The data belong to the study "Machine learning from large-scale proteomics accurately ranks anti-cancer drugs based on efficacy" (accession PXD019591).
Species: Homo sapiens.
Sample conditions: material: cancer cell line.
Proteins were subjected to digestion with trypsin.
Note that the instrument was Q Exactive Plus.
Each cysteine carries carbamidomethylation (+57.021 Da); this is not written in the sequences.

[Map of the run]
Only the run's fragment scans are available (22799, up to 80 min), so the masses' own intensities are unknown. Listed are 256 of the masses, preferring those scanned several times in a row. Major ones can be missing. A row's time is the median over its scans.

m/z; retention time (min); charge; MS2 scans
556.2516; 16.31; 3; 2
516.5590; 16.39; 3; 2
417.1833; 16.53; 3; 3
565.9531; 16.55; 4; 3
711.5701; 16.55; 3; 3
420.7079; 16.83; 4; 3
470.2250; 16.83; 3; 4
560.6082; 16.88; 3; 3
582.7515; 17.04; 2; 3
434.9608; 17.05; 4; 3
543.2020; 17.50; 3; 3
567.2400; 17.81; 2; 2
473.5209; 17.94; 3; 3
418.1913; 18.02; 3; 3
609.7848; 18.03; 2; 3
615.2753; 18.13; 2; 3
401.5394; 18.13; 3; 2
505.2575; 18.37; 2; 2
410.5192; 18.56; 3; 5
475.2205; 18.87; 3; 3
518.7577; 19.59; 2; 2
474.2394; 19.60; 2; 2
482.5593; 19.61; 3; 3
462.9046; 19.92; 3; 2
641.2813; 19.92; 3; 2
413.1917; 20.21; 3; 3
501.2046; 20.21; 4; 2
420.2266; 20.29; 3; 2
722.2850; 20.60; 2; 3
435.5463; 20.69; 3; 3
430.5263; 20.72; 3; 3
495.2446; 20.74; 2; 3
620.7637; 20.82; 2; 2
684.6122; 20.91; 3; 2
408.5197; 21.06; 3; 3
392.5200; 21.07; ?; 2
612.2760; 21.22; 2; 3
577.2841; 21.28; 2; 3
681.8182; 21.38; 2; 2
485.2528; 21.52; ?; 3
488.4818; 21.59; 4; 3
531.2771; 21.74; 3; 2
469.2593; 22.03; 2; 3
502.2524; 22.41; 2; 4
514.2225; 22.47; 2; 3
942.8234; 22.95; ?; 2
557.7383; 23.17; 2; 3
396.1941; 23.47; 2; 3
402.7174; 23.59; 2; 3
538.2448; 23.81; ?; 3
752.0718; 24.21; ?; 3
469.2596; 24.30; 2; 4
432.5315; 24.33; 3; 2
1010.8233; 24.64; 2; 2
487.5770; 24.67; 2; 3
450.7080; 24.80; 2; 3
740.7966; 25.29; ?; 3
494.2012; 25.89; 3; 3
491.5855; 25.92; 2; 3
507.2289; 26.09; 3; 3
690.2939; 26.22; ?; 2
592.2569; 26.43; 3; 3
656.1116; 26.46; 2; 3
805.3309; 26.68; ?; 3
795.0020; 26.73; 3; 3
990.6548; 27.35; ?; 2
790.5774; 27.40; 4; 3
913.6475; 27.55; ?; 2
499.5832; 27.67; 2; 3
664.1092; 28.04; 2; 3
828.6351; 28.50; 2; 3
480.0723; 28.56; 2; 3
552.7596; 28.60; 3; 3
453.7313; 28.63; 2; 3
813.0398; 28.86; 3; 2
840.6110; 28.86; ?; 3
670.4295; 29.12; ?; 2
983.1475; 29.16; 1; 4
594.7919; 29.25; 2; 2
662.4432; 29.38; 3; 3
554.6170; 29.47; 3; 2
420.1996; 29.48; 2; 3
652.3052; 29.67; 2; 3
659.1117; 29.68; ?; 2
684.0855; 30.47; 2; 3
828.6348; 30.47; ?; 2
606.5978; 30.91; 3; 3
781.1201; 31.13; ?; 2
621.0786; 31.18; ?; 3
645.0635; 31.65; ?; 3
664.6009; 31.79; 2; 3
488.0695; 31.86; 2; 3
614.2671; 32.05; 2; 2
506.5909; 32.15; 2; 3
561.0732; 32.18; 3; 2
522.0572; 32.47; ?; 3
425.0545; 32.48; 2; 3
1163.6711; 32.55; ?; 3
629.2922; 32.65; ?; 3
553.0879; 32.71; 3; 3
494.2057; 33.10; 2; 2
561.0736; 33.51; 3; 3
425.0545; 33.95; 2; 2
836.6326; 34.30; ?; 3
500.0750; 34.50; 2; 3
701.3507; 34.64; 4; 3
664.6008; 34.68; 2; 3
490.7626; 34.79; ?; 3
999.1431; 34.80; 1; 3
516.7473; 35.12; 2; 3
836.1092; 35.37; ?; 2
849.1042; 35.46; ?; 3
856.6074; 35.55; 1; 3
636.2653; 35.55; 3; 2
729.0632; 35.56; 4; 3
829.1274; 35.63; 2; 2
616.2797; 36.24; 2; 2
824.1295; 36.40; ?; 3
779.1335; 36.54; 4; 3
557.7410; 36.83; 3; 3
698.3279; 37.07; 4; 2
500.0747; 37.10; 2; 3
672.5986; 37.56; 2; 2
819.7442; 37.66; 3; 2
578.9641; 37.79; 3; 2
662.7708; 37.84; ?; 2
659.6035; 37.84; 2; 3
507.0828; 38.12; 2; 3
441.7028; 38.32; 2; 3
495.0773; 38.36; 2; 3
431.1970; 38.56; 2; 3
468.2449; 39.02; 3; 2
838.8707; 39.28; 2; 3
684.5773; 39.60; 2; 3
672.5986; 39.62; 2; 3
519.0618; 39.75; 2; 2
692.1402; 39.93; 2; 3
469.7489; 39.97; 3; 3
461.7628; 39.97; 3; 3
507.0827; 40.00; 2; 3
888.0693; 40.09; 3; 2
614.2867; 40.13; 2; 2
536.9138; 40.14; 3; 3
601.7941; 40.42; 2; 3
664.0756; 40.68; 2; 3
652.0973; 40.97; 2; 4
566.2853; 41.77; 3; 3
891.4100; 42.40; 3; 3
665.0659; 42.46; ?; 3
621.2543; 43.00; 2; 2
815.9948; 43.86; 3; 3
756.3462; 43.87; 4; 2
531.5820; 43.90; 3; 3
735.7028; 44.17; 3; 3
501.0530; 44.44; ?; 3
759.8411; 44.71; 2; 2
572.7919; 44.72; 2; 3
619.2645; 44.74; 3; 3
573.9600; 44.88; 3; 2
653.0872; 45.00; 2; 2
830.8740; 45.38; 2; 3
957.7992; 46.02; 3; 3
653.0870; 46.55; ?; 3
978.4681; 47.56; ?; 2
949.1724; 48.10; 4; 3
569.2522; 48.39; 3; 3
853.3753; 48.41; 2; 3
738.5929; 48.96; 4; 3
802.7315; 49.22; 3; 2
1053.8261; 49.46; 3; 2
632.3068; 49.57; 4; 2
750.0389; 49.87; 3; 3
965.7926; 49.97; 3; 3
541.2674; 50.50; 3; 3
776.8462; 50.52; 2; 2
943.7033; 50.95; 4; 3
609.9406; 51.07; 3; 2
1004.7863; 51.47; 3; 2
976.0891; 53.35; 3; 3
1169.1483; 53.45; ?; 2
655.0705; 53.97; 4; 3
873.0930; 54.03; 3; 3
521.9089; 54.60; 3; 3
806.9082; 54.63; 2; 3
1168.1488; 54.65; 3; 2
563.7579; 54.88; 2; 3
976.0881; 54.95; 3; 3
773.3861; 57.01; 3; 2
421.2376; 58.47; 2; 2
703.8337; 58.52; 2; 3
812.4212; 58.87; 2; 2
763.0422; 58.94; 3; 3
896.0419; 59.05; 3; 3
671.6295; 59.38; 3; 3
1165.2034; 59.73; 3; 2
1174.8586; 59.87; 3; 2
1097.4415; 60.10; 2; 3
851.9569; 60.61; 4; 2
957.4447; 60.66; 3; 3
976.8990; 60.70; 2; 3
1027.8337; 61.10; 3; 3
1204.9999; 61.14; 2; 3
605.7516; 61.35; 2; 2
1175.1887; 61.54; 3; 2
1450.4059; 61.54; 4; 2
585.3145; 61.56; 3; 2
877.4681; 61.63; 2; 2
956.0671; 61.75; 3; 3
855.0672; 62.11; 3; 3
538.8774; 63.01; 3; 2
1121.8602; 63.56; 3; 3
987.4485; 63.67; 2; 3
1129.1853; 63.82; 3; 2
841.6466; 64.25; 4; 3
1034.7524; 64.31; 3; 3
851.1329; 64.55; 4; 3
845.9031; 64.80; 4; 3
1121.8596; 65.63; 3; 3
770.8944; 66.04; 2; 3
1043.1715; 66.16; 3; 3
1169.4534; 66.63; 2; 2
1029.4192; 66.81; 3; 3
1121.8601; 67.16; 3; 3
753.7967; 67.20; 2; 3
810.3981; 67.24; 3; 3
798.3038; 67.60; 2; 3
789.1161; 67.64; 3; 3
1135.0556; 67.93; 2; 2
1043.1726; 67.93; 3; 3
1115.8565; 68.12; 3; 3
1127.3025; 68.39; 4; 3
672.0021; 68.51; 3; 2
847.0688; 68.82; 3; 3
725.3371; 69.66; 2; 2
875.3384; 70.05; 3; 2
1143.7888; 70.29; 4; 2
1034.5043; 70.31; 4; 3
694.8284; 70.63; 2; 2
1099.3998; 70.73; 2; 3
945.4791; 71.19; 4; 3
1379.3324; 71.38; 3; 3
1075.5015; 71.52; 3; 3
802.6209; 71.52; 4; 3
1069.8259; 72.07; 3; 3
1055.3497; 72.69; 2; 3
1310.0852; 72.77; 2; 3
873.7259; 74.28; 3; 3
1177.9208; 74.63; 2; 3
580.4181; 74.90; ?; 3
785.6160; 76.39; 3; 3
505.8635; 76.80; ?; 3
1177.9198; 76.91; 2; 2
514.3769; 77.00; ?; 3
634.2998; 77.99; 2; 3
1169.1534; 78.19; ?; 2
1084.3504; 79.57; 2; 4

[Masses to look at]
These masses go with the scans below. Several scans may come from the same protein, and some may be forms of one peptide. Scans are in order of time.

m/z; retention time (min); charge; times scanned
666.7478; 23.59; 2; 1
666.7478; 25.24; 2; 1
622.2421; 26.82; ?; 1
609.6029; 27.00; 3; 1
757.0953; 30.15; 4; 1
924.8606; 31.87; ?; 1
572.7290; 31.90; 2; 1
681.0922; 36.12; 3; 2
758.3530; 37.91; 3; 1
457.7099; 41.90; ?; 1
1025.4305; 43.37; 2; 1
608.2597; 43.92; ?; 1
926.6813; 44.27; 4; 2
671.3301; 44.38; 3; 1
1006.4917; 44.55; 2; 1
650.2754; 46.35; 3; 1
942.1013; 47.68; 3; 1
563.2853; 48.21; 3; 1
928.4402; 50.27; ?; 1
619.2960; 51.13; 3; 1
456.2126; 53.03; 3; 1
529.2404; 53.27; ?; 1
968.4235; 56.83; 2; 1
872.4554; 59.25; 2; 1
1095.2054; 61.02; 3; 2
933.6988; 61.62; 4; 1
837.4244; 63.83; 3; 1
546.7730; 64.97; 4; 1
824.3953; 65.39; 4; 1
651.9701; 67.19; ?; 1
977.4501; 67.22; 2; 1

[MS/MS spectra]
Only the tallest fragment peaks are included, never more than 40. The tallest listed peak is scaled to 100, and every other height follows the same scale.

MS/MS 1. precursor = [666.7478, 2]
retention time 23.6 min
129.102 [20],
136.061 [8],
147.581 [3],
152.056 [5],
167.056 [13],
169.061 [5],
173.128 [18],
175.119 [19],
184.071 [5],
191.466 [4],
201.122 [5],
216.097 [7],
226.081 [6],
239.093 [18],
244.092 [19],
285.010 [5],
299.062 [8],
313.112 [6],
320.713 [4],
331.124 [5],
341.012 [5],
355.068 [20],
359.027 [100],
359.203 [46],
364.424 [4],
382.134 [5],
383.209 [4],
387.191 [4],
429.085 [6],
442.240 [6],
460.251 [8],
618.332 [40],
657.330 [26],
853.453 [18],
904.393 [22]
Top candidate: (+42.01)-SGGSSCS(+79.97)QTPSR
Estimated probability: 75%
Alternatives: (+42.01)-SGGSSCSQT(+79.97)PSR (prob. 20%)
Source protein: Eukaryotic translation initiation factor 4E-binding protein 1 (EIF4EBP1, Q13541)
Fragment matches under the best match:
175.119 y1+
359.203 y3+
460.251 y4+
244.092 b3+
331.124 b4+
442.240 y4-H2O+
657.330 y6-H3PO4+
904.393 y8-H3PO4+
169.061 b2-H2O+
226.081 b3-H2O+
313.112 b4-H2O+
216.097 a3+

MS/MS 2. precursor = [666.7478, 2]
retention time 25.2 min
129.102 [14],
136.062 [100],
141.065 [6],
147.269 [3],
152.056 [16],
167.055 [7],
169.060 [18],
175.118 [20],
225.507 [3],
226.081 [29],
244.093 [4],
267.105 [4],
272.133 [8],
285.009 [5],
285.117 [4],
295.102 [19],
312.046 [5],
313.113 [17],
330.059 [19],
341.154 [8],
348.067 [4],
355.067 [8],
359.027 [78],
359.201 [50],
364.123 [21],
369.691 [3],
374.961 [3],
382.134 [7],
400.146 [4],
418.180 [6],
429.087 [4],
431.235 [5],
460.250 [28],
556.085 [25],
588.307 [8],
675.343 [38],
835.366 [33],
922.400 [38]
Top candidate: (+42.01)-S(+79.97)GGSSCSQTPSR
Estimated probability: 60%
Alternatives: (+42.01)-SGGS(+79.97)SCSQTPSR (prob. 40%)
Source protein: Eukaryotic translation initiation factor 4E-binding protein 1 (EIF4EBP1, Q13541)
Fragment matches under the best match:
175.118 y1+
359.201 y3+
460.250 y4+
588.307 y5+
675.343 y6+
835.366 y7+
922.400 y8+
169.060 b2-H3PO4+
226.081 b3-H3PO4+
313.113 b4-H3PO4+
400.146 b5-H3PO4+

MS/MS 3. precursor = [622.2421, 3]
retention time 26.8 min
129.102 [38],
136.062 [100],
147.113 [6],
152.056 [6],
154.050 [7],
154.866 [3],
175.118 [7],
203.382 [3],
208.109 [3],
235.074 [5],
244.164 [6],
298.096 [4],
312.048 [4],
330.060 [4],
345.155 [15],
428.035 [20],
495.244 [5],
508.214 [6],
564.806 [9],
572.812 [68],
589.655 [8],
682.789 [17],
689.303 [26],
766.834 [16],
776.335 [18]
Top candidate: SM(+15.99)S(+79.97)VDETDKSPCEAGR
Estimated probability: 85%
Source protein: Cordon-bleu protein-like 1 (COBLL1, Q53SF7)
Fragment matches:
175.118 y1+
689.303 y6+
345.155 y6++
776.335 y7+
682.789 y12++
235.074 b2+
766.834 y14-H3PO4++

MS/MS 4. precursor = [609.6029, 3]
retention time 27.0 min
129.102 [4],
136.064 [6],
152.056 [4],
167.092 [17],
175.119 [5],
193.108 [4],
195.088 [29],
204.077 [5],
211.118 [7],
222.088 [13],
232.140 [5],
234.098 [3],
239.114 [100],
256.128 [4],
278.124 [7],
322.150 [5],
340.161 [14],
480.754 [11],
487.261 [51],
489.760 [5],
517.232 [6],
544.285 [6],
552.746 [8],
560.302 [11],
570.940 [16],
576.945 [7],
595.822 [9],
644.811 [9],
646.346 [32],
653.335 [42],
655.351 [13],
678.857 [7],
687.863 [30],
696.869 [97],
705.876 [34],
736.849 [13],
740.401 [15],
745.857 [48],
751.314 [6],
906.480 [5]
Top candidate: THTTALAGRS(+79.97)PS(+79.97)PASGR
Estimated probability: 99%
Source protein: Serine/arginine repetitive matrix protein 2 (SRRM2, Q9UQ35)
Fragment matches:
175.119 y1+
232.140 y2+
487.261 y5+
751.314 y7+
239.114 b2+
340.161 b3+
653.335 y7-H3PO4+
517.232 y10-H3PO4++
552.746 y11-H3PO4++
644.811 y13-H3PO4++
745.857 y15-H3PO4++
322.150 b3-H2O+
489.760 b10-H3PO4++
211.118 a2+
576.945 precursor-H3PO4+++
256.128 int(PAS)

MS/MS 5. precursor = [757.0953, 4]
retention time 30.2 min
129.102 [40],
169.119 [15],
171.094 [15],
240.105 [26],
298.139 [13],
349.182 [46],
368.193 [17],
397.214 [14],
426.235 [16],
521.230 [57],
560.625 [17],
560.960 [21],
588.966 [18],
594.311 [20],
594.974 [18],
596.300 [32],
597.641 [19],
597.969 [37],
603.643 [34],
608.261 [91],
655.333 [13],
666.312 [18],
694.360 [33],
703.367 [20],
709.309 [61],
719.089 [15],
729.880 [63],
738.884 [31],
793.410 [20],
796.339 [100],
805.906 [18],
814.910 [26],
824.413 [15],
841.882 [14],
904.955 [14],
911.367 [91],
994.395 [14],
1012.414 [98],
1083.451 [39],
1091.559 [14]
Top candidate: QEKPAEKPAET(+79.97)PVATSPTATDSTSGDSSR
Estimated probability: 65%
Alternatives: QEKPAEKPAETPVATS(+79.97)PTATDSTSGDSSR (prob. 20%)
Source protein: UV excision repair protein RAD23 homolog B (RAD23B, P54727)
Fragment matches under the best match:
349.182 y3+
521.230 y5+
608.261 y6+
709.309 y7+
796.339 y8+
911.367 y9+
1012.414 y10+
1083.451 y11+
994.395 y10-H2O+
368.193 b3-H2O+
666.312 b6-NH3+
793.410 b7-H2O+
397.214 b7-H2O++
596.300 b11-H3PO4++
694.360 b13-H3PO4++
729.880 b14-H3PO4++
298.139 int(PAE)
426.235 int(EKPA)

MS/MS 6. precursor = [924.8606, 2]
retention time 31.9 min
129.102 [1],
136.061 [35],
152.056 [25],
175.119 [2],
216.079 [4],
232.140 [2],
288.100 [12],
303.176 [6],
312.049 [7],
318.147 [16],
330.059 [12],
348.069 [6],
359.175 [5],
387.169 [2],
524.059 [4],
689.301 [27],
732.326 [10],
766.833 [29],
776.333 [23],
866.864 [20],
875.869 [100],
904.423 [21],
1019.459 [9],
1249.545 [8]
Relative to scan 3, the neutral mass is about 16.00 Da lighter. Recurring here: that scan's y1+, y6+ and y7+.
Top candidate: SMS(+79.97)VDETDKSPCEAGR
Estimated probability: 95%
Source protein: Cordon-bleu protein-like 1 (COBLL1, Q53SF7)
Fragment matches:
175.119 y1+
232.140 y2+
303.176 y3+
689.301 y6+
776.333 y7+
904.423 y8+
1019.459 y9+
1249.545 y11+
732.326 y13++
766.833 y14-H3PO4++
288.100 b3-H3PO4+
387.169 b4-H3PO4+
875.869 precursor-H3PO4++

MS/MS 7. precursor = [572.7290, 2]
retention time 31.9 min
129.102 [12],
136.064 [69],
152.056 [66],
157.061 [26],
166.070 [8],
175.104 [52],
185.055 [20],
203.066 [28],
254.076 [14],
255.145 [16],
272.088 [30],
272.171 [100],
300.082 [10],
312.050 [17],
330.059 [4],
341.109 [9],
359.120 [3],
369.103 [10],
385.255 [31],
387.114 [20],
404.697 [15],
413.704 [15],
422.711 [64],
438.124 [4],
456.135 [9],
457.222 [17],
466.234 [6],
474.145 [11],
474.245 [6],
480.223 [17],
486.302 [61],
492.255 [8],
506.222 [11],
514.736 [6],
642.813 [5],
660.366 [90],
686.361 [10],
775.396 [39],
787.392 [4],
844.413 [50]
Top candidate: SDS(+79.97)DSSTLPR
Estimated probability: 99%
Source protein: Protein WWC3 (WWC3, Q9ULE0)
Fragment matches:
272.171 y2+
385.255 y3+
486.302 y4+
660.366 y6+
775.396 y7+
203.066 b2+
255.145 y2-NH3+
844.413 y8-H3PO4+
422.711 y8-H3PO4++
480.223 y9-H3PO4++
185.055 b2-H2O+
272.088 b3-H3PO4+
387.114 b4-H3PO4+
474.145 b5-H3PO4+

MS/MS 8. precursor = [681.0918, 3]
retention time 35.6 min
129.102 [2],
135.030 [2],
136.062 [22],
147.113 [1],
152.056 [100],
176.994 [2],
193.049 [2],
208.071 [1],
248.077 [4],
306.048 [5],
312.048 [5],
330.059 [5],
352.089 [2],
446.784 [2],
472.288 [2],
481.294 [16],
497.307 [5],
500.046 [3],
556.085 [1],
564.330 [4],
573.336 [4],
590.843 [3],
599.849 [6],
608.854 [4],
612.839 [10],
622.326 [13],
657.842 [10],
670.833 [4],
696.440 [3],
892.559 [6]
Top candidate: unknown

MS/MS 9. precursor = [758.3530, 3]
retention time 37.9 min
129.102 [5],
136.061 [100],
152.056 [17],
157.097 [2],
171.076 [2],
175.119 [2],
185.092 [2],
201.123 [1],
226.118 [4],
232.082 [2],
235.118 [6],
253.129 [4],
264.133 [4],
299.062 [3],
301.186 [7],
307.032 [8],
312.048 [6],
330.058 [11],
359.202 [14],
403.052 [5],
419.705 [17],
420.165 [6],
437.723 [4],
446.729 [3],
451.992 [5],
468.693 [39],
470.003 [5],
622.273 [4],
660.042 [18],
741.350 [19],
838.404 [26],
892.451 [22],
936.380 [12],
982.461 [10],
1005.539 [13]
Top candidate: TPSHPTATVLSTGSPPSES(+79.97)PSR
Estimated probability: 70%
Alternatives: TPSHPTATVLSTGSPPS(+79.97)ESPSR (prob. 15%)
Source protein: Period circadian protein homolog 3 (PER3, P56645)
Fragment matches under the best match:
175.119 y1+
359.202 y3+
420.165 y7++
936.380 y8+
468.693 y8++
892.451 b9+
446.729 b9++
1005.539 b10+
741.350 y7-H3PO4+
838.404 y8-H3PO4+
419.705 y8-H3PO4++
982.461 y10-H3PO4+
437.723 b9-H2O++
157.097 int(PS-CO)
185.092 int(PS)
201.123 int(TV)
235.118 int(HP)

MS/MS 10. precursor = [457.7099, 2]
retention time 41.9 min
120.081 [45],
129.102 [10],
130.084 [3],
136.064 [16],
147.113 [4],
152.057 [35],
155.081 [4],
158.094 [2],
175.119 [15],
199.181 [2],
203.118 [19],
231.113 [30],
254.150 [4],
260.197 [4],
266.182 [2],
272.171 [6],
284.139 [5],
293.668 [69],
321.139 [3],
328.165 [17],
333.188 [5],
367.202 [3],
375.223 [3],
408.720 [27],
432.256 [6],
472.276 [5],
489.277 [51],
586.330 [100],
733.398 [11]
Top candidate: T(+79.97)FPGVASR
Estimated probability: 99%
Source protein: Cell division cycle-associated protein 7 (CDCA7, Q9BWT1)
Fragment matches:
175.119 y1+
333.188 y3+
432.256 y4+
489.277 y5+
586.330 y6+
293.668 y6++
733.398 y7+
367.202 y7++
158.094 y1-NH3+
231.113 b2-H3PO4+
328.165 b3-H3PO4+
408.720 precursor-H3PO4++
155.081 int(PG)
254.150 int(PGV)
120.081 F immonium

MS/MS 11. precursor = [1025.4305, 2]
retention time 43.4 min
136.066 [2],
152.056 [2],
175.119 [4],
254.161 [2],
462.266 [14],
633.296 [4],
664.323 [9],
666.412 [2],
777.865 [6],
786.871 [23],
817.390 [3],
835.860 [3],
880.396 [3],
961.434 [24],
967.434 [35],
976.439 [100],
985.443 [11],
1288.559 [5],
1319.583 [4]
Top candidate: YSEPRPWS(+79.97)STDSDSSLR
Estimated probability: 80%
Alternatives: YSEPRPWSS(+79.97)TDSDSSLR (prob. 5%)
Source protein: R3H domain-containing protein 1 (R3HDM1, Q15032)
Fragment matches under the best match:
175.119 y1+
462.266 y4+
664.323 y6+
880.396 y8+
967.434 y9+
835.860 y14++
633.296 b5+
1319.583 y12-H3PO4+
786.871 y14-H3PO4++
985.443 b8-H3PO4+
1288.559 b11-H3PO4+
976.439 precursor-H3PO4++
254.161 int(PR)

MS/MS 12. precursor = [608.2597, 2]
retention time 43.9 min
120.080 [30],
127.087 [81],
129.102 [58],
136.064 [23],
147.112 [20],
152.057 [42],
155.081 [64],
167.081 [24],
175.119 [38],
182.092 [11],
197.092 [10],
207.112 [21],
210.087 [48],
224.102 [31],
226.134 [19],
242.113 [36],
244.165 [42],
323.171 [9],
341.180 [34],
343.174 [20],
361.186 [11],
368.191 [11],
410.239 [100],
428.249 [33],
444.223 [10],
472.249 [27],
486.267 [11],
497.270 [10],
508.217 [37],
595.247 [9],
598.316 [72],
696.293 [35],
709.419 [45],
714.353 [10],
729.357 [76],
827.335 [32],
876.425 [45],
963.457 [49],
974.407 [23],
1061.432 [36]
Top candidate: GPSFMTSPS(+79.97)PK
Estimated probability: 75%
Alternatives: GPSFMTS(+79.97)PSPK (prob. 20%)
Source protein: Claspin (CLSPN, Q9HAW4)
Fragment matches under the best match:
147.112 y1+
244.165 y2+
508.217 y4+
595.247 y5+
696.293 y6+
827.335 y7+
974.407 y8+
1061.432 y9+
155.081 b2+
242.113 b3+
129.102 y1-H2O+
410.239 y4-H3PO4+
497.270 y5-H3PO4+
598.316 y6-H3PO4+
729.357 y7-H3PO4+
876.425 y8-H3PO4+
963.457 y9-H3PO4+
224.102 b3-H2O+
127.087 a2+
120.080 F immonium

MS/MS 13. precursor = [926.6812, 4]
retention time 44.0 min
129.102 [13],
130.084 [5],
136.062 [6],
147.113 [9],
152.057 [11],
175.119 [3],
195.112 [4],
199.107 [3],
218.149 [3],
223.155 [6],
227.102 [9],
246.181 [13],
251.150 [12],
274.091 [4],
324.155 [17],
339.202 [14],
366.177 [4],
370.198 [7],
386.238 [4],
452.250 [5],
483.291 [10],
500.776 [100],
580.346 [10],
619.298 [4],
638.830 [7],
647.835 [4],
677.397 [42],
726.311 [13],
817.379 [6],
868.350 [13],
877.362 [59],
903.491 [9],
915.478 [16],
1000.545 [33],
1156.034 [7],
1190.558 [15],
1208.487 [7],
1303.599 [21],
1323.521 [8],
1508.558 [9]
Top candidate: HLHSPGGLSLHSAPSSDSDSGGGGLS(+79.97)PEPPEPPPPAAK
Estimated probability: 60%
Alternatives: HLHS(+79.97)PGGLSLHSAPSSDSDSGGGGLSPEPPEPPPPAAK (prob. 10%)
Source protein: Homeobox protein unc-4 homolog (UNCX, A6NJT0), if the peptide is right
Fragment matches under the best match:
147.113 y1+
218.149 y2+
386.238 y4+
483.291 y5+
580.346 y6+
677.397 y7+
339.202 y7++
903.491 y9+
452.250 y9++
1000.545 y10+
500.776 y10++
251.150 b2+
647.835 b13++
1156.034 b25++
129.102 y1-H2O+
130.084 y1-NH3+
370.198 b3-H2O+
638.830 b13-H2O++
1190.558 b26-H3PO4++
1303.599 b28-H3PO4++
223.155 a2+
195.112 int(PP)
199.107 int(PE-CO)
227.102 int(PE)
324.155 int(PEP)

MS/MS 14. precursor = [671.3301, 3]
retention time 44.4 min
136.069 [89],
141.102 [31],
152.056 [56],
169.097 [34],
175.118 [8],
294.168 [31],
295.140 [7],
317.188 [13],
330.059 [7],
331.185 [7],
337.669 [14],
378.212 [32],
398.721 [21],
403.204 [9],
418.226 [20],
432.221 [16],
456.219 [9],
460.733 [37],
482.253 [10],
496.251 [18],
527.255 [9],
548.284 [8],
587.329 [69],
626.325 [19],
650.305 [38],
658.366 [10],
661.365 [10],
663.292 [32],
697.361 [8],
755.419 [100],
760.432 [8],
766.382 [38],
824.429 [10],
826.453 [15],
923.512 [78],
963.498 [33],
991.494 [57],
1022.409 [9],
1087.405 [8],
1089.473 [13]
Top candidate: RSPDAVAS(+79.97)PGAPAPAPAPFR
Estimated probability: 99%
Source protein: Homeobox protein unc-4 homolog (UNCX, A6NJT0)
Fragment matches:
175.118 y1+
587.329 y5+
294.168 y5++
658.366 y6+
755.419 y7+
378.212 y7++
826.453 y8+
923.512 y9+
456.219 b4+
527.255 b5+
626.325 b6+
697.361 b7+
1089.473 b11+
766.382 b8-H3PO4+
432.221 b9-H3PO4++
460.733 b10-H3PO4++
991.494 b11-H3PO4+
496.251 b11-H3PO4++
141.102 int(AP-CO)
169.097 int(AP)

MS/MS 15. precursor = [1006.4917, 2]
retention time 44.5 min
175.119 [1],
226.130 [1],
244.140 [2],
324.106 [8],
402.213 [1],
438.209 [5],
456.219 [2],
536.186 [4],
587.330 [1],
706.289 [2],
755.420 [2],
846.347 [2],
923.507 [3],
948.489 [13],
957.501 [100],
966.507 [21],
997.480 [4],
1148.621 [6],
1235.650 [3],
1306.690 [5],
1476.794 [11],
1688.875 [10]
The same neutral mass as scan 14, at another charge and at about the same time. A modification may sit on another residue here, which would move the fragments between the two sites. The peaks in common include that scan's y1+, y5+, y7+ and y9+.
Top candidate: RS(+79.97)PDAVASPGAPAPAPAPFR
Estimated probability: 90%
Source protein: Homeobox protein unc-4 homolog (UNCX, A6NJT0)
Fragment matches:
175.119 y1+
587.330 y5+
755.420 y7+
923.507 y9+
1148.621 y12+
1235.650 y13+
1306.690 y14+
1476.794 y16+
1688.875 y18+
324.106 b2+
536.186 b4+
706.289 b6+
402.213 y3-NH3+
226.130 b2-H3PO4+
438.209 b4-H3PO4+
846.347 b8-H2O+
957.501 precursor-H3PO4++
997.480 precursor-H2O++

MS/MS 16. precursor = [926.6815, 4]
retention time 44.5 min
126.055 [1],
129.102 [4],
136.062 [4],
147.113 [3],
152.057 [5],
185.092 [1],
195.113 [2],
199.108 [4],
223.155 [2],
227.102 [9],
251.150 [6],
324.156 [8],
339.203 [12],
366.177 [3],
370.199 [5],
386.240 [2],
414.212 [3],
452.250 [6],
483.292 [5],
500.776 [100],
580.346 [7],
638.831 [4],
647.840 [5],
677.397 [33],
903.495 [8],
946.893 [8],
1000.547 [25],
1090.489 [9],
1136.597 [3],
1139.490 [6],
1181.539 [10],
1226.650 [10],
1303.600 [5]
Top candidate: HLHSPGGLSLHSAPSSDSDSGGGGLS(+79.97)PEPPEPPPPAAK
Estimated probability: 15%
Alternatives: HLHS(+79.97)PGGLSLHSAPSSDSDSGGGGLSPEPPEPPPPAAK (prob. 15%); HLHSPGGLSLHS(+79.97)APSSDSDSGGGGLSPEPPEPPPPAAK (prob. 10%); HLHSPGGLSLHSAPSSDS(+79.97)DSGGGGLSPEPPEPPPPAAK (prob. 10%)
Source protein: Homeobox protein unc-4 homolog (UNCX, A6NJT0), if the peptide is right
Fragment matches under the best match:
147.113 y1+
386.240 y4+
483.292 y5+
580.346 y6+
677.397 y7+
339.203 y7++
903.495 y9+
452.250 y9++
1000.547 y10+
500.776 y10++
1226.650 y12+
251.150 b2+
1136.597 b11+
647.840 b13++
129.102 y1-H2O+
370.199 b3-H2O+
638.831 b13-H2O++
1090.489 b24-H2O++
1303.600 b28-H3PO4++
223.155 a2+
185.092 int(SP)
195.113 int(PP)
199.108 int(PE-CO)
227.102 int(PE)
324.156 int(PEP)

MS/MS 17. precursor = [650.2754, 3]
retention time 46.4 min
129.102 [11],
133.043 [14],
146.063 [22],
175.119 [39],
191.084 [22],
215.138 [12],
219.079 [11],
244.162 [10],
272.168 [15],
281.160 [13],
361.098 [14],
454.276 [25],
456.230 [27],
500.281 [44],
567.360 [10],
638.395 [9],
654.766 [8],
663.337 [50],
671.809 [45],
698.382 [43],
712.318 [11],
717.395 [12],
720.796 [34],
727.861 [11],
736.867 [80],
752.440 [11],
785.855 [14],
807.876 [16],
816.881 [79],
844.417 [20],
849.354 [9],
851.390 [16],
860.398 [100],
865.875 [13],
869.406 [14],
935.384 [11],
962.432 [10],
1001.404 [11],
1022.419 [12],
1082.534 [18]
Top candidate: MSCFSRPSMS(+79.97)PTPLDR
Estimated probability: 85%
Alternatives: MSCFSRPS(+79.97)MSPTPLDR (prob. 10%)
Source protein: Serine/arginine repetitive matrix protein 2 (SRRM2, Q9UQ35)
Fragment matches under the best match:
175.119 y1+
500.281 y4+
698.382 y6+
712.318 y12++
785.855 y13++
865.875 y14++
219.079 b2+
1082.534 y10-H3PO4+
663.337 y12-H3PO4++
736.867 y13-H3PO4++
816.881 y14-H3PO4++
860.398 y15-H3PO4++
361.098 b3-H2O+
935.384 b8-H2O+
191.084 a2+
133.043 C(cam) immonium

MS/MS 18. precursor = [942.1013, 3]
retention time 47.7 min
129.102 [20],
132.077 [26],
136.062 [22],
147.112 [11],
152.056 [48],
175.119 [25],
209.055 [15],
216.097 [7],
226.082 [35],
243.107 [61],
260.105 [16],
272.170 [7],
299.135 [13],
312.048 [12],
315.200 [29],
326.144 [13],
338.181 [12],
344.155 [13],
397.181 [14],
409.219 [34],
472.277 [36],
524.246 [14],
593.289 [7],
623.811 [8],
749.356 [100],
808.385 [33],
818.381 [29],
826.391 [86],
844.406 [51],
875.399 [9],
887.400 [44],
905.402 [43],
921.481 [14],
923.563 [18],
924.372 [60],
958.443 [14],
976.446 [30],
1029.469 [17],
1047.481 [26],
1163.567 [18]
Top candidate: NQTALDALHAQTVSQTAASS(+79.97)PQDAYR
Estimated probability: 85%
Source protein: Histone-lysine N-methyltransferase, H3 lysine-79 specific (DOT1L, Q8TEK3)
Fragment matches:
175.119 y1+
338.181 y2+
409.219 y3+
524.246 y4+
749.356 y6+
243.107 b2+
344.155 b3+
1163.567 b11+
818.381 y7-H3PO4+
905.402 y8-H3PO4+
976.446 y9-H3PO4+
1047.481 y10-H3PO4+
226.082 b2-NH3+
326.144 b3-H2O+
397.181 b4-H2O+
623.811 b12-H2O++
1029.469 b20-H2O++
216.097 int(SQ)

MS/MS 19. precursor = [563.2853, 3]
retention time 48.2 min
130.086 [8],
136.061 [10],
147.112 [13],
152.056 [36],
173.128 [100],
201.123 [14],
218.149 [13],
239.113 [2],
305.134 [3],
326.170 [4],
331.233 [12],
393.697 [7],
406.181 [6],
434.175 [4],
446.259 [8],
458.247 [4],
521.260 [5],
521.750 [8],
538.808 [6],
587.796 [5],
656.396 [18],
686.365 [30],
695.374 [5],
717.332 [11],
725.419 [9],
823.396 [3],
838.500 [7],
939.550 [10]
Top candidate: SIQGQHTIS(+79.97)PLDLAK
Estimated probability: 99%
Source protein: Poly(rC)-binding protein 1 (PCBP1, Q15365)
Fragment matches:
147.112 y1+
218.149 y2+
331.233 y3+
446.259 y4+
656.396 y6+
823.396 y7+
587.796 y10++
201.123 b2+
130.086 y1-NH3+
725.419 y7-H3PO4+
838.500 y8-H3PO4+
939.550 y9-H3PO4+
538.808 y10-H3PO4++
695.374 y13-H3PO4++
173.128 a2+
239.113 int(HT)
326.170 int(PLD)

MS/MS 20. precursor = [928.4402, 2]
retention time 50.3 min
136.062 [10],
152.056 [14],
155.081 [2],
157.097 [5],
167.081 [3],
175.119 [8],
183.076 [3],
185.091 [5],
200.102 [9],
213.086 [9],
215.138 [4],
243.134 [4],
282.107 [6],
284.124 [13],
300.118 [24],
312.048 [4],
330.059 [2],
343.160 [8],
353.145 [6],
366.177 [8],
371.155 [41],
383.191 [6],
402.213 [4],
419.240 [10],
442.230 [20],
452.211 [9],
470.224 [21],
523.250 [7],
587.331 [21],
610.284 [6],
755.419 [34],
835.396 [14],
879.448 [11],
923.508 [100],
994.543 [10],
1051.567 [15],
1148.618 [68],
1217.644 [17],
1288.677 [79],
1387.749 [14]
Against scan 14, this peptide measures about 156.10 Da lighter. Shared peaks include scan 14's y1+, y5+, y7+ and y9+. Shifted by that mass: that scan's b4+ to 300.118 (b3+ here), b5+ to 371.155 (b4+ here), b6+ to 470.224 (b5+ here).
Top candidate: SPDAVAS(+79.97)PGAPAPAPAPFR
Estimated probability: 99%
Source protein: Homeobox protein unc-4 homolog (UNCX, A6NJT0)
Fragment matches:
175.119 y1+
419.240 y3+
587.331 y5+
755.419 y7+
923.508 y9+
994.543 y10+
1051.567 y11+
1148.618 y12+
185.091 b2+
300.118 b3+
371.155 b4+
470.224 b5+
402.213 y3-NH3+
1217.644 y13-H3PO4+
1288.677 y14-H3PO4+
1387.749 y15-H3PO4+
167.081 b2-H2O+
282.107 b3-H2O+
353.145 b4-H2O+
452.211 b5-H2O+
523.250 b6-H2O+
610.284 b7-H3PO4+
835.396 b10-H3PO4+
157.097 a2+
343.160 a4+
442.230 a5+
879.448 precursor-H3PO4++
155.081 int(PG)
213.086 int(PD)
284.124 int(PDA)
383.191 int(PDAV)

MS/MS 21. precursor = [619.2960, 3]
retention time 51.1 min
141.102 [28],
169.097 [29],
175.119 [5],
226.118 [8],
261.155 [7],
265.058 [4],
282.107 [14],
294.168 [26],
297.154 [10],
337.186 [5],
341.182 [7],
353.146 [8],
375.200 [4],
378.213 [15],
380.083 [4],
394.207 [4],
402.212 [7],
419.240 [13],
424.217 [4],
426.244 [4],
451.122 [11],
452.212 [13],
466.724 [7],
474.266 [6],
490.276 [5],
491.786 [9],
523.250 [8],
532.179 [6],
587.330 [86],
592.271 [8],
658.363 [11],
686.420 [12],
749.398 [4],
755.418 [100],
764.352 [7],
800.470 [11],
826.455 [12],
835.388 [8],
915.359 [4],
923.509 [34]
The same neutral mass as scan 20, in a different charge state. A modification may sit on another residue here, which would move the fragments between the two sites. Shared peaks include that scan's y1+, y3+, y5+, y7+ and y9+.
Top candidate: S(+79.97)PDAVASPGAPAPAPAPFR
Estimated probability: 99%
Source protein: Homeobox protein unc-4 homolog (UNCX, A6NJT0)
Fragment matches:
175.119 y1+
419.240 y3+
490.276 y4+
587.330 y5+
294.168 y5++
658.363 y6+
755.418 y7+
378.213 y7++
826.455 y8+
923.509 y9+
265.058 b2+
380.083 b3+
451.122 b4+
402.212 y3-NH3+
282.107 b3-H3PO4+
353.146 b4-H3PO4+
452.212 b5-H3PO4+
532.179 b5-H2O+
523.250 b6-H3PO4+
764.352 b9-H3PO4+
835.388 b10-H3PO4+
915.359 b10-H2O+
141.102 int(AP-CO)
169.097 int(AP)
226.118 int(PGA)
297.154 int(GAPA)
337.186 int(APAP)
394.207 int(PGAPA)

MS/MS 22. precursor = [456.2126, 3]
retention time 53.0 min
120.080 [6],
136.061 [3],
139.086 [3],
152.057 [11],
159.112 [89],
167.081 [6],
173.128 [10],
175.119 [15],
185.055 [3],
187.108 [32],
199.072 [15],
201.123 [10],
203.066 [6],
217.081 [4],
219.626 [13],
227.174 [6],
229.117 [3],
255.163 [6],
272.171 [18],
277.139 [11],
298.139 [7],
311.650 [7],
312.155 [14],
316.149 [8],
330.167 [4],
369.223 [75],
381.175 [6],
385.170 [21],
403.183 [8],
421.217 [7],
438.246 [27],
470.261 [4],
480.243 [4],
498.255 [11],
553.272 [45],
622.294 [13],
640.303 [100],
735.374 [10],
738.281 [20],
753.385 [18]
Top candidate: SVESLLSDS(+79.97)PPR
Estimated probability: 99%
Source protein: Homeobox protein unc-4 homolog (UNCX, A6NJT0)
Fragment matches:
175.119 y1+
272.171 y2+
369.223 y3+
738.281 y6+
640.303 y11++
187.108 b2+
316.149 b3+
403.183 b4+
438.246 y4-H3PO4+
219.626 y4-H3PO4++
553.272 y5-H3PO4+
277.139 y5-H3PO4++
753.385 y7-H3PO4+
298.139 b3-H2O+
385.170 b4-H2O+
498.255 b5-H2O+
159.112 a2+
173.128 int(SL-CO)
185.055 int(SD-H2O)
199.072 int(ES-H2O)
201.123 int(SL)
203.066 int(SD)
217.081 int(ES)
227.174 int(LL)
229.117 int(VE)
312.155 int(ESL-H2O)
330.167 int(ESL)

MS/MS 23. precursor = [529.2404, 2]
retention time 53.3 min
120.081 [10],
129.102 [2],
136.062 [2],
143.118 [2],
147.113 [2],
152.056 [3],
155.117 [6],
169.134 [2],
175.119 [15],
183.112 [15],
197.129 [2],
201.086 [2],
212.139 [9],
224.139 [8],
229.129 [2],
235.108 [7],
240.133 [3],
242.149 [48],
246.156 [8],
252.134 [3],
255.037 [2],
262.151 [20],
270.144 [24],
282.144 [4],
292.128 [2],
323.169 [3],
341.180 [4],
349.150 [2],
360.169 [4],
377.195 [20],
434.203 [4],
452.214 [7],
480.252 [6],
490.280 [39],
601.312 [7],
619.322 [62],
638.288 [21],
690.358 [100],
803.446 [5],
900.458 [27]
Top candidate: SS(+79.97)LAELMAR
Estimated probability: 65%
Alternatives: S(+79.97)SLAELMAR (prob. 30%)
Source protein: Protein WWC3 (WWC3, Q9ULE0)
Fragment matches under the best match:
175.119 y1+
246.156 y2+
377.195 y3+
490.280 y4+
619.322 y5+
690.358 y6+
803.446 y7+
255.037 b2+
229.129 y2-NH3+
360.169 y3-NH3+
601.312 y5-H2O+
270.144 b3-H3PO4+
341.180 b4-H3PO4+
480.252 precursor-H3PO4++
201.086 int(AE)

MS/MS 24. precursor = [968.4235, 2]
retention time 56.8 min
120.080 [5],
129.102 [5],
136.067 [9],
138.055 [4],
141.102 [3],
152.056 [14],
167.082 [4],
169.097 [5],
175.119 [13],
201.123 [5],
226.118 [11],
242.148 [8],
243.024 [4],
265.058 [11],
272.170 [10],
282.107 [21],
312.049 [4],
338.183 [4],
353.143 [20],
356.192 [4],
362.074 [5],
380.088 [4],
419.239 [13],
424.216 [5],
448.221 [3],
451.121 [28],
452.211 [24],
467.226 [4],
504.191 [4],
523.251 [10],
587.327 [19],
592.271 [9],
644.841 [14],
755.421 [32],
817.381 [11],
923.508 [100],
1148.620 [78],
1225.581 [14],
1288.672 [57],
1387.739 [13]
Compared with scan 21, this peptide measures about 79.97 Da heavier. Shared peaks include scan 21's b2+, b3+, b4+, y1+, y3+, y5+, y7+ and y9+.
Top candidate: S(+79.97)PDAVAS(+79.97)PGAPAPAPAPFR
Estimated probability: 99%
Source protein: Homeobox protein unc-4 homolog (UNCX, A6NJT0)
Fragment matches:
175.119 y1+
419.239 y3+
587.327 y5+
755.421 y7+
923.508 y9+
1148.620 y12+
265.058 b2+
380.088 b3+
451.121 b4+
1288.672 y14-H3PO4+
644.841 y14-H3PO4++
1387.739 y15-H3PO4+
167.082 b2-H3PO4+
282.107 b3-H3PO4+
362.074 b3-H2O+
353.143 b4-H3PO4+
452.211 b5-H3PO4+
523.251 b6-H3PO4+
141.102 int(AP-CO)
169.097 int(AP)
226.118 int(PGA)
242.148 int(AVA)
120.080 F immonium

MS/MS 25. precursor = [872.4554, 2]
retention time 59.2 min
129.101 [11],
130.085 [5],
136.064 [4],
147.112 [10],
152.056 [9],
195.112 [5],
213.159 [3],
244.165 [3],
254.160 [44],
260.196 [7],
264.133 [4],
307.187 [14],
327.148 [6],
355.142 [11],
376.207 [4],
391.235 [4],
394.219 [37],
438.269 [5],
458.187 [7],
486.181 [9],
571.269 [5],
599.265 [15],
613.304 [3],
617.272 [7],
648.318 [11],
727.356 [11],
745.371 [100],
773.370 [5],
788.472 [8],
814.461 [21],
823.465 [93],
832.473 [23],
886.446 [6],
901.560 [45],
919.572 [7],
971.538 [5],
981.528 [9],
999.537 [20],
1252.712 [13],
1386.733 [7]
Top candidate: RPAS(+79.97)PALLLPPCMLK
Estimated probability: 99%
Source protein: Transcription factor IIIB 50 kDa subunit (BRF2, Q9HAW0)
Fragment matches:
147.112 y1+
260.196 y2+
391.235 y3+
648.318 y5+
745.371 y6+
971.538 y8+
1252.712 y11+
254.160 b2+
773.370 b7+
886.446 b8+
999.537 b9+
129.101 y1-H2O+
130.085 y1-NH3+
307.187 b3-H2O+
394.219 b4-H3PO4+
788.472 b8-H3PO4+
901.560 b9-H3PO4+
981.528 b9-H2O+
1386.733 b13-H3PO4+
823.465 precursor-H3PO4++
195.112 int(PP)
355.142 int(PPC)
486.181 int(PPCM)
599.265 int(PPCML)
617.272 int(PAS(+79.97)PAL)

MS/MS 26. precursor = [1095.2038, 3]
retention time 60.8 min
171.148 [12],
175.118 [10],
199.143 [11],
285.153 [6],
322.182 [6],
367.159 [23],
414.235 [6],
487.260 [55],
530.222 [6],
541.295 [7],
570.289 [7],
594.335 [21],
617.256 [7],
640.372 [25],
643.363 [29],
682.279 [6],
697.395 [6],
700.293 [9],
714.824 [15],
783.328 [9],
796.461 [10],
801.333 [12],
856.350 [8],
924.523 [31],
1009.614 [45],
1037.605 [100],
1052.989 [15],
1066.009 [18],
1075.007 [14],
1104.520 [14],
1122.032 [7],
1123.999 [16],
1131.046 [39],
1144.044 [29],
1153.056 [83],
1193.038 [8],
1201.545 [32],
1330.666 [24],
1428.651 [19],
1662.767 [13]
Top candidate: RVVLGDGVQLPPGDYSTTPGGTLFSTT(+79.97)PGGTR
Estimated probability: 70%
Alternatives: RVVLGDGVQLPPGDYSTTPGGTLFS(+79.97)TTPGGTR (prob. 15%)
Source protein: Eukaryotic translation initiation factor 4E-binding protein 1 (EIF4EBP1, Q13541)
Fragment matches under the best match:
175.118 y1+
487.260 y5+
856.350 y8+
1428.651 y14+
714.824 y14++
1123.999 y22++
640.372 b6+
697.395 b7+
796.461 b8+
924.523 b9+
1037.605 b10+
570.289 y6-H3PO4+
1330.666 y14-H3PO4+
1075.007 y22-H3PO4++
1009.614 a10+
171.148 int(VV-CO)
199.143 int(VV)
285.153 int(GVQ)
367.159 int(PPGD)
530.222 int(PPGDY)
617.256 int(PPGDYS)

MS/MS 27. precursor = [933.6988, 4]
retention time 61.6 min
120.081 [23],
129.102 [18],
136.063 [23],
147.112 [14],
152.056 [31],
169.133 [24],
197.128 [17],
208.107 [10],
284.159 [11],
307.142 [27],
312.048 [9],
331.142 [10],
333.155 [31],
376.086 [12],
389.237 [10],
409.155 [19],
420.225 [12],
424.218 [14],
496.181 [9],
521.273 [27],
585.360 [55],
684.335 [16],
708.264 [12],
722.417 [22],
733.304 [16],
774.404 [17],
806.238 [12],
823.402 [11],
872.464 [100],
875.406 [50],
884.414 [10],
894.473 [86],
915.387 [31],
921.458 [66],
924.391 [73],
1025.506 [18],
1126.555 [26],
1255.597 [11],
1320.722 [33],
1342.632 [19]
Top candidate: GAGFNQNNGAGSENFGLGVVPVSAS(+79.97)PSSVEVHPVLEK
Estimated probability: 45%
Alternatives: GAGFNQNNGAGSENFGLGVVPVS(+79.97)ASPSSVEVHPVLEK (prob. 10%)
Source protein: YTH domain-containing family protein 3 (YTHDF3, Q7Z739), if the peptide is right
Fragment matches under the best match:
147.112 y1+
389.237 y3+
585.360 y5+
722.417 y6+
1320.722 y12+
823.402 y15++
921.458 y17++
333.155 b4+
129.102 y1-H2O+
774.404 y15-H3PO4++
872.464 y17-H3PO4++
284.159 int(PVS)
120.081 F immonium

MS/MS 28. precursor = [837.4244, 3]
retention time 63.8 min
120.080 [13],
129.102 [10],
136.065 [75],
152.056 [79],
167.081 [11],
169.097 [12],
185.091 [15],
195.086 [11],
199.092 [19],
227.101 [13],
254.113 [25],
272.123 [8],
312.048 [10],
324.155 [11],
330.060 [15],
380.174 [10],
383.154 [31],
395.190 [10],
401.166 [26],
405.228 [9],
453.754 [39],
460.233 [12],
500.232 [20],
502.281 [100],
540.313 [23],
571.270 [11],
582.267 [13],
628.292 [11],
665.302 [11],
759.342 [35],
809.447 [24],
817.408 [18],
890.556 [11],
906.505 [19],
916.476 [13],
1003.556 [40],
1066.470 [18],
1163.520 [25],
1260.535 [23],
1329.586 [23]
Top candidate: T(+79.97)VSFSAIEVVPAPEPPPATPPQAK
Estimated probability: 40%
Alternatives: TVSFS(+79.97)AIEVVPAPEPPPATPPQAK (prob. 25%); TVS(+79.97)FSAIEVVPAPEPPPATPPQAK (prob. 20%)
Source protein: Histone-lysine N-methyltransferase SETD1A (SETD1A, O15047)
Fragment matches under the best match:
540.313 y5+
809.447 y8+
405.228 y8++
906.505 y9+
453.754 y9++
1003.556 y10+
502.281 y10++
129.102 y1-H2O+
817.408 b8-H3PO4+
916.476 b9-H3PO4+
324.155 int(PEP)
395.190 int(PAPE)
120.080 F immonium

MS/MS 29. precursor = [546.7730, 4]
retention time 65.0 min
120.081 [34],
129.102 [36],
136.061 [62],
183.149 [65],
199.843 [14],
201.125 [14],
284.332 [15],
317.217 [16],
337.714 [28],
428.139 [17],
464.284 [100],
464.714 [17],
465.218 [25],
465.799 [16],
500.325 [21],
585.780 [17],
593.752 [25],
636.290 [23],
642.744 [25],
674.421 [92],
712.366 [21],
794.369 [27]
Top candidate: IPWHMGHS(+79.97)IEEIPIFGLK
Estimated probability: 90%
Source protein: Isoform 2 of Cleavage and polyadenylation specificity factor subunit 6 (CPSF6, Q16630-2)
Fragment matches:
317.217 y3+
464.284 y4+
674.421 y6+
337.714 y6++
129.102 y1-H2O+
464.714 b8-H3PO4++
585.780 b10-H3PO4++
183.149 a2+
120.081 F immonium

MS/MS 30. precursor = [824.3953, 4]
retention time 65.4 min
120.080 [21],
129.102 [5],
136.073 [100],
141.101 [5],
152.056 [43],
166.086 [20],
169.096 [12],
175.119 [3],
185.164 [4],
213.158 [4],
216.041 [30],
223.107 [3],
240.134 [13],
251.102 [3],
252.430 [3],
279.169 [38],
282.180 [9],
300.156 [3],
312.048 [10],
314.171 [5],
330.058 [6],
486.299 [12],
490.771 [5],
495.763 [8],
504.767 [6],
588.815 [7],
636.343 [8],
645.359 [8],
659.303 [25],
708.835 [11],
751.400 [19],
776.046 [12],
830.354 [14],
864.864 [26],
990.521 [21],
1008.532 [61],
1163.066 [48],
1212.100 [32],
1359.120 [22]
Top candidate: EKPKEEPGIPAILNESHPENDVYS(+79.97)YVLF
Estimated probability: 25%
Alternatives: EKPKEEPGIPAILNESHPENDVYSY(+79.97)VLF (prob. 15%); EKPKEEPGIPAILNESHPENDVY(+79.97)SYVLF (prob. 15%)
Source protein: Hemogen (HEMGN, Q9BXL5), if the peptide is right
Fragment matches under the best match:
166.086 y1+
279.169 y2+
1008.532 b9+
504.767 b9++
588.815 b11++
645.359 b12++
1163.066 b21++
240.134 b2-H2O+
169.096 b3-H2O++
990.521 b9-H2O+
495.763 b9-H2O++
185.164 int(VL-CO)
213.158 int(VL)
282.180 int(IPA)
120.080 F immonium
136.073 Y immonium

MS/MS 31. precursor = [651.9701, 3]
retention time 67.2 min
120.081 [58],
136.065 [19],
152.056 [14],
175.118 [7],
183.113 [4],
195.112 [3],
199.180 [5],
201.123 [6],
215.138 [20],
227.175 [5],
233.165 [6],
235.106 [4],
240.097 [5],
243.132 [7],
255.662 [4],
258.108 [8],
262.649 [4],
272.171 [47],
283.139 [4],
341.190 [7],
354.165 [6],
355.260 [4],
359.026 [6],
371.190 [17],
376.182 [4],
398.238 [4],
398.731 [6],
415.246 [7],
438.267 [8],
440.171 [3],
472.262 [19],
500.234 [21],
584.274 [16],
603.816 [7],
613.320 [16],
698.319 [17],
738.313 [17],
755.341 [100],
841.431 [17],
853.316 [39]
Top candidate: LEQEILDFIGNNES(+79.97)PR
Estimated probability: 99%
Source protein: R3H domain-containing protein 1 (R3HDM1, Q15032)
Fragment matches:
175.118 y1+
272.171 y2+
853.316 y7+
243.132 b2+
371.190 b3+
500.234 b4+
613.320 b5+
841.431 b7+
341.190 y3-H3PO4+
584.274 y5-H3PO4+
698.319 y6-H3PO4+
755.341 y7-H3PO4+
354.165 b3-NH3+
215.138 a2+
199.180 int(IL-CO)
227.175 int(IL)
240.097 int(EQ-H2O)
258.108 int(EQ)
376.182 int(LDF)
120.081 F immonium

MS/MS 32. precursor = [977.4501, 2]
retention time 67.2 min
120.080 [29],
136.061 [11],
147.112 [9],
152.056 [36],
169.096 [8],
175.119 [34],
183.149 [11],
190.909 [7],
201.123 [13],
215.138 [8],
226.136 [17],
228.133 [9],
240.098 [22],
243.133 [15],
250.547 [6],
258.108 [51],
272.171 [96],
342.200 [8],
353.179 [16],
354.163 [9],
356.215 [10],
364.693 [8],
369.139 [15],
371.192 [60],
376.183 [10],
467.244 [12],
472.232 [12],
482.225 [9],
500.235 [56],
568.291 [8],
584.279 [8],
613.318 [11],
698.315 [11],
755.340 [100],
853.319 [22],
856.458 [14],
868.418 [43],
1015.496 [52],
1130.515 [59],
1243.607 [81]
Same neutral mass as scan 31, in a different charge state and at about the same time. The peaks in common include that scan's b2+, b3+, b4+, b5+, y1+, y2+ and y7+.
Top candidate: LEQEILDFIGNNES(+79.97)PR
Estimated probability: 99%
Source protein: R3H domain-containing protein 1 (R3HDM1, Q15032)
Fragment matches:
175.119 y1+
272.171 y2+
853.319 y7+
243.133 b2+
371.192 b3+
500.235 b4+
613.318 b5+
584.279 y5-H3PO4+
698.315 y6-H3PO4+
755.340 y7-H3PO4+
868.418 y8-H3PO4+
1015.496 y9-H3PO4+
1130.515 y10-H3PO4+
1243.607 y11-H3PO4+
353.179 b3-H2O+
354.163 b3-NH3+
482.225 b4-H2O+
215.138 a2+
240.098 int(EQ-H2O)
258.108 int(EQ)
342.200 int(ILD)
356.215 int(EIL)
376.183 int(LDF)
120.080 F immonium

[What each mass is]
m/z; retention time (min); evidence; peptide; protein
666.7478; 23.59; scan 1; (+42.01)-SGGSSCS(+79.97)QTPSR (site uncertain); EIF4EBP1
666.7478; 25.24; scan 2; (+42.01)-S(+79.97)GGSSCSQTPSR (site uncertain); EIF4EBP1
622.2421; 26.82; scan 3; SM(+15.99)S(+79.97)VDETDKSPCEAGR; COBLL1
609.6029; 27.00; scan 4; THTTALAGRS(+79.97)PS(+79.97)PASGR; SRRM2
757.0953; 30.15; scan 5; QEKPAEKPAET(+79.97)PVATSPTATDSTSGDSSR (site uncertain); RAD23B
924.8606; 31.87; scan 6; SMS(+79.97)VDETDKSPCEAGR; COBLL1
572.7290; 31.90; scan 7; SDS(+79.97)DSSTLPR; WWC3
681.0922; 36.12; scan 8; not assigned; -
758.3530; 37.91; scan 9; TPSHPTATVLSTGSPPSES(+79.97)PSR (site uncertain); PER3
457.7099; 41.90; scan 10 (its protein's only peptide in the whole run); T(+79.97)FPGVASR; CDCA7 (rests on one peptide)
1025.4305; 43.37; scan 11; YSEPRPWS(+79.97)STDSDSSLR (site uncertain); R3HDM1
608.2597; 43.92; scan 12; GPSFMTSPS(+79.97)PK (site uncertain); CLSPN
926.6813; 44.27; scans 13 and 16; HLHSPGGLSLHSAPSSDSDSGGGGLS(+79.97)PEPPEPPPPAAK (uncertain); UNCX, if the peptide is right
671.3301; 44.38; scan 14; RSPDAVAS(+79.97)PGAPAPAPAPFR; UNCX
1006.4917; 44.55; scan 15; RS(+79.97)PDAVASPGAPAPAPAPFR; UNCX
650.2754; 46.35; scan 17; MSCFSRPSMS(+79.97)PTPLDR (site uncertain); SRRM2
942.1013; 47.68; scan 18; NQTALDALHAQTVSQTAASS(+79.97)PQDAYR; DOT1L
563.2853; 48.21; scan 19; SIQGQHTIS(+79.97)PLDLAK; PCBP1
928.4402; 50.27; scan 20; SPDAVAS(+79.97)PGAPAPAPAPFR; UNCX
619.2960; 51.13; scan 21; S(+79.97)PDAVASPGAPAPAPAPFR; UNCX
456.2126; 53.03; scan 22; SVESLLSDS(+79.97)PPR; UNCX
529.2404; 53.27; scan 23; SS(+79.97)LAELMAR (site uncertain); WWC3
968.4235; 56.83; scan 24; S(+79.97)PDAVAS(+79.97)PGAPAPAPAPFR; UNCX
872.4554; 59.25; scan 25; RPAS(+79.97)PALLLPPCMLK; BRF2
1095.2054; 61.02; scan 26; RVVLGDGVQLPPGDYSTTPGGTLFSTT(+79.97)PGGTR (site uncertain); EIF4EBP1
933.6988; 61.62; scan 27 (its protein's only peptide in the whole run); GAGFNQNNGAGSENFGLGVVPVSAS(+79.97)PSSVEVHPVLEK (only a guess); YTHDF3, if the peptide is right (rests on one peptide)
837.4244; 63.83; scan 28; T(+79.97)VSFSAIEVVPAPEPPPATPPQAK (site uncertain); SETD1A
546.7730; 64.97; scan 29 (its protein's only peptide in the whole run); IPWHMGHS(+79.97)IEEIPIFGLK; CPSF6 (rests on one peptide)
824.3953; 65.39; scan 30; EKPKEEPGIPAILNESHPENDVYS(+79.97)YVLF (only a guess); HEMGN, if the peptide is right
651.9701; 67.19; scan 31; LEQEILDFIGNNES(+79.97)PR; R3HDM1
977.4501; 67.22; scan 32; LEQEILDFIGNNES(+79.97)PR; R3HDM1

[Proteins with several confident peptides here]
- Scans 1, 2 and 26: 2 peptides of Eukaryotic translation initiation factor 4E-binding protein 1 (EIF4EBP1, Q13541). These scans cover residues 2-13 and 20-51 of its 118 residues.
- Scans 4 and 17: 2 peptides of Serine/arginine repetitive matrix protein 2 (SRRM2, Q9UQ35). These scans cover residues 286-302 and 2114-2129 of its 2752 residues.
- Scans 7 and 23: 2 peptides of Protein WWC3 (WWC3, Q9ULE0). These scans cover residues 1049-1058 and 1080-1088 of its 1216 residues.
- Scans 11, 31 and 32: 2 peptides of R3H domain-containing protein 1 (R3HDM1, Q15032). These scans cover residues 174-189 and 354-370 of its 1099 residues.
- Scans 14, 15, 20, 21, 22 and 24: 3 peptides of Homeobox protein unc-4 homolog (UNCX, A6NJT0). These scans cover residues 333-344 and 442-461 of its 531 residues. Scans 13 and 16 may belong here too.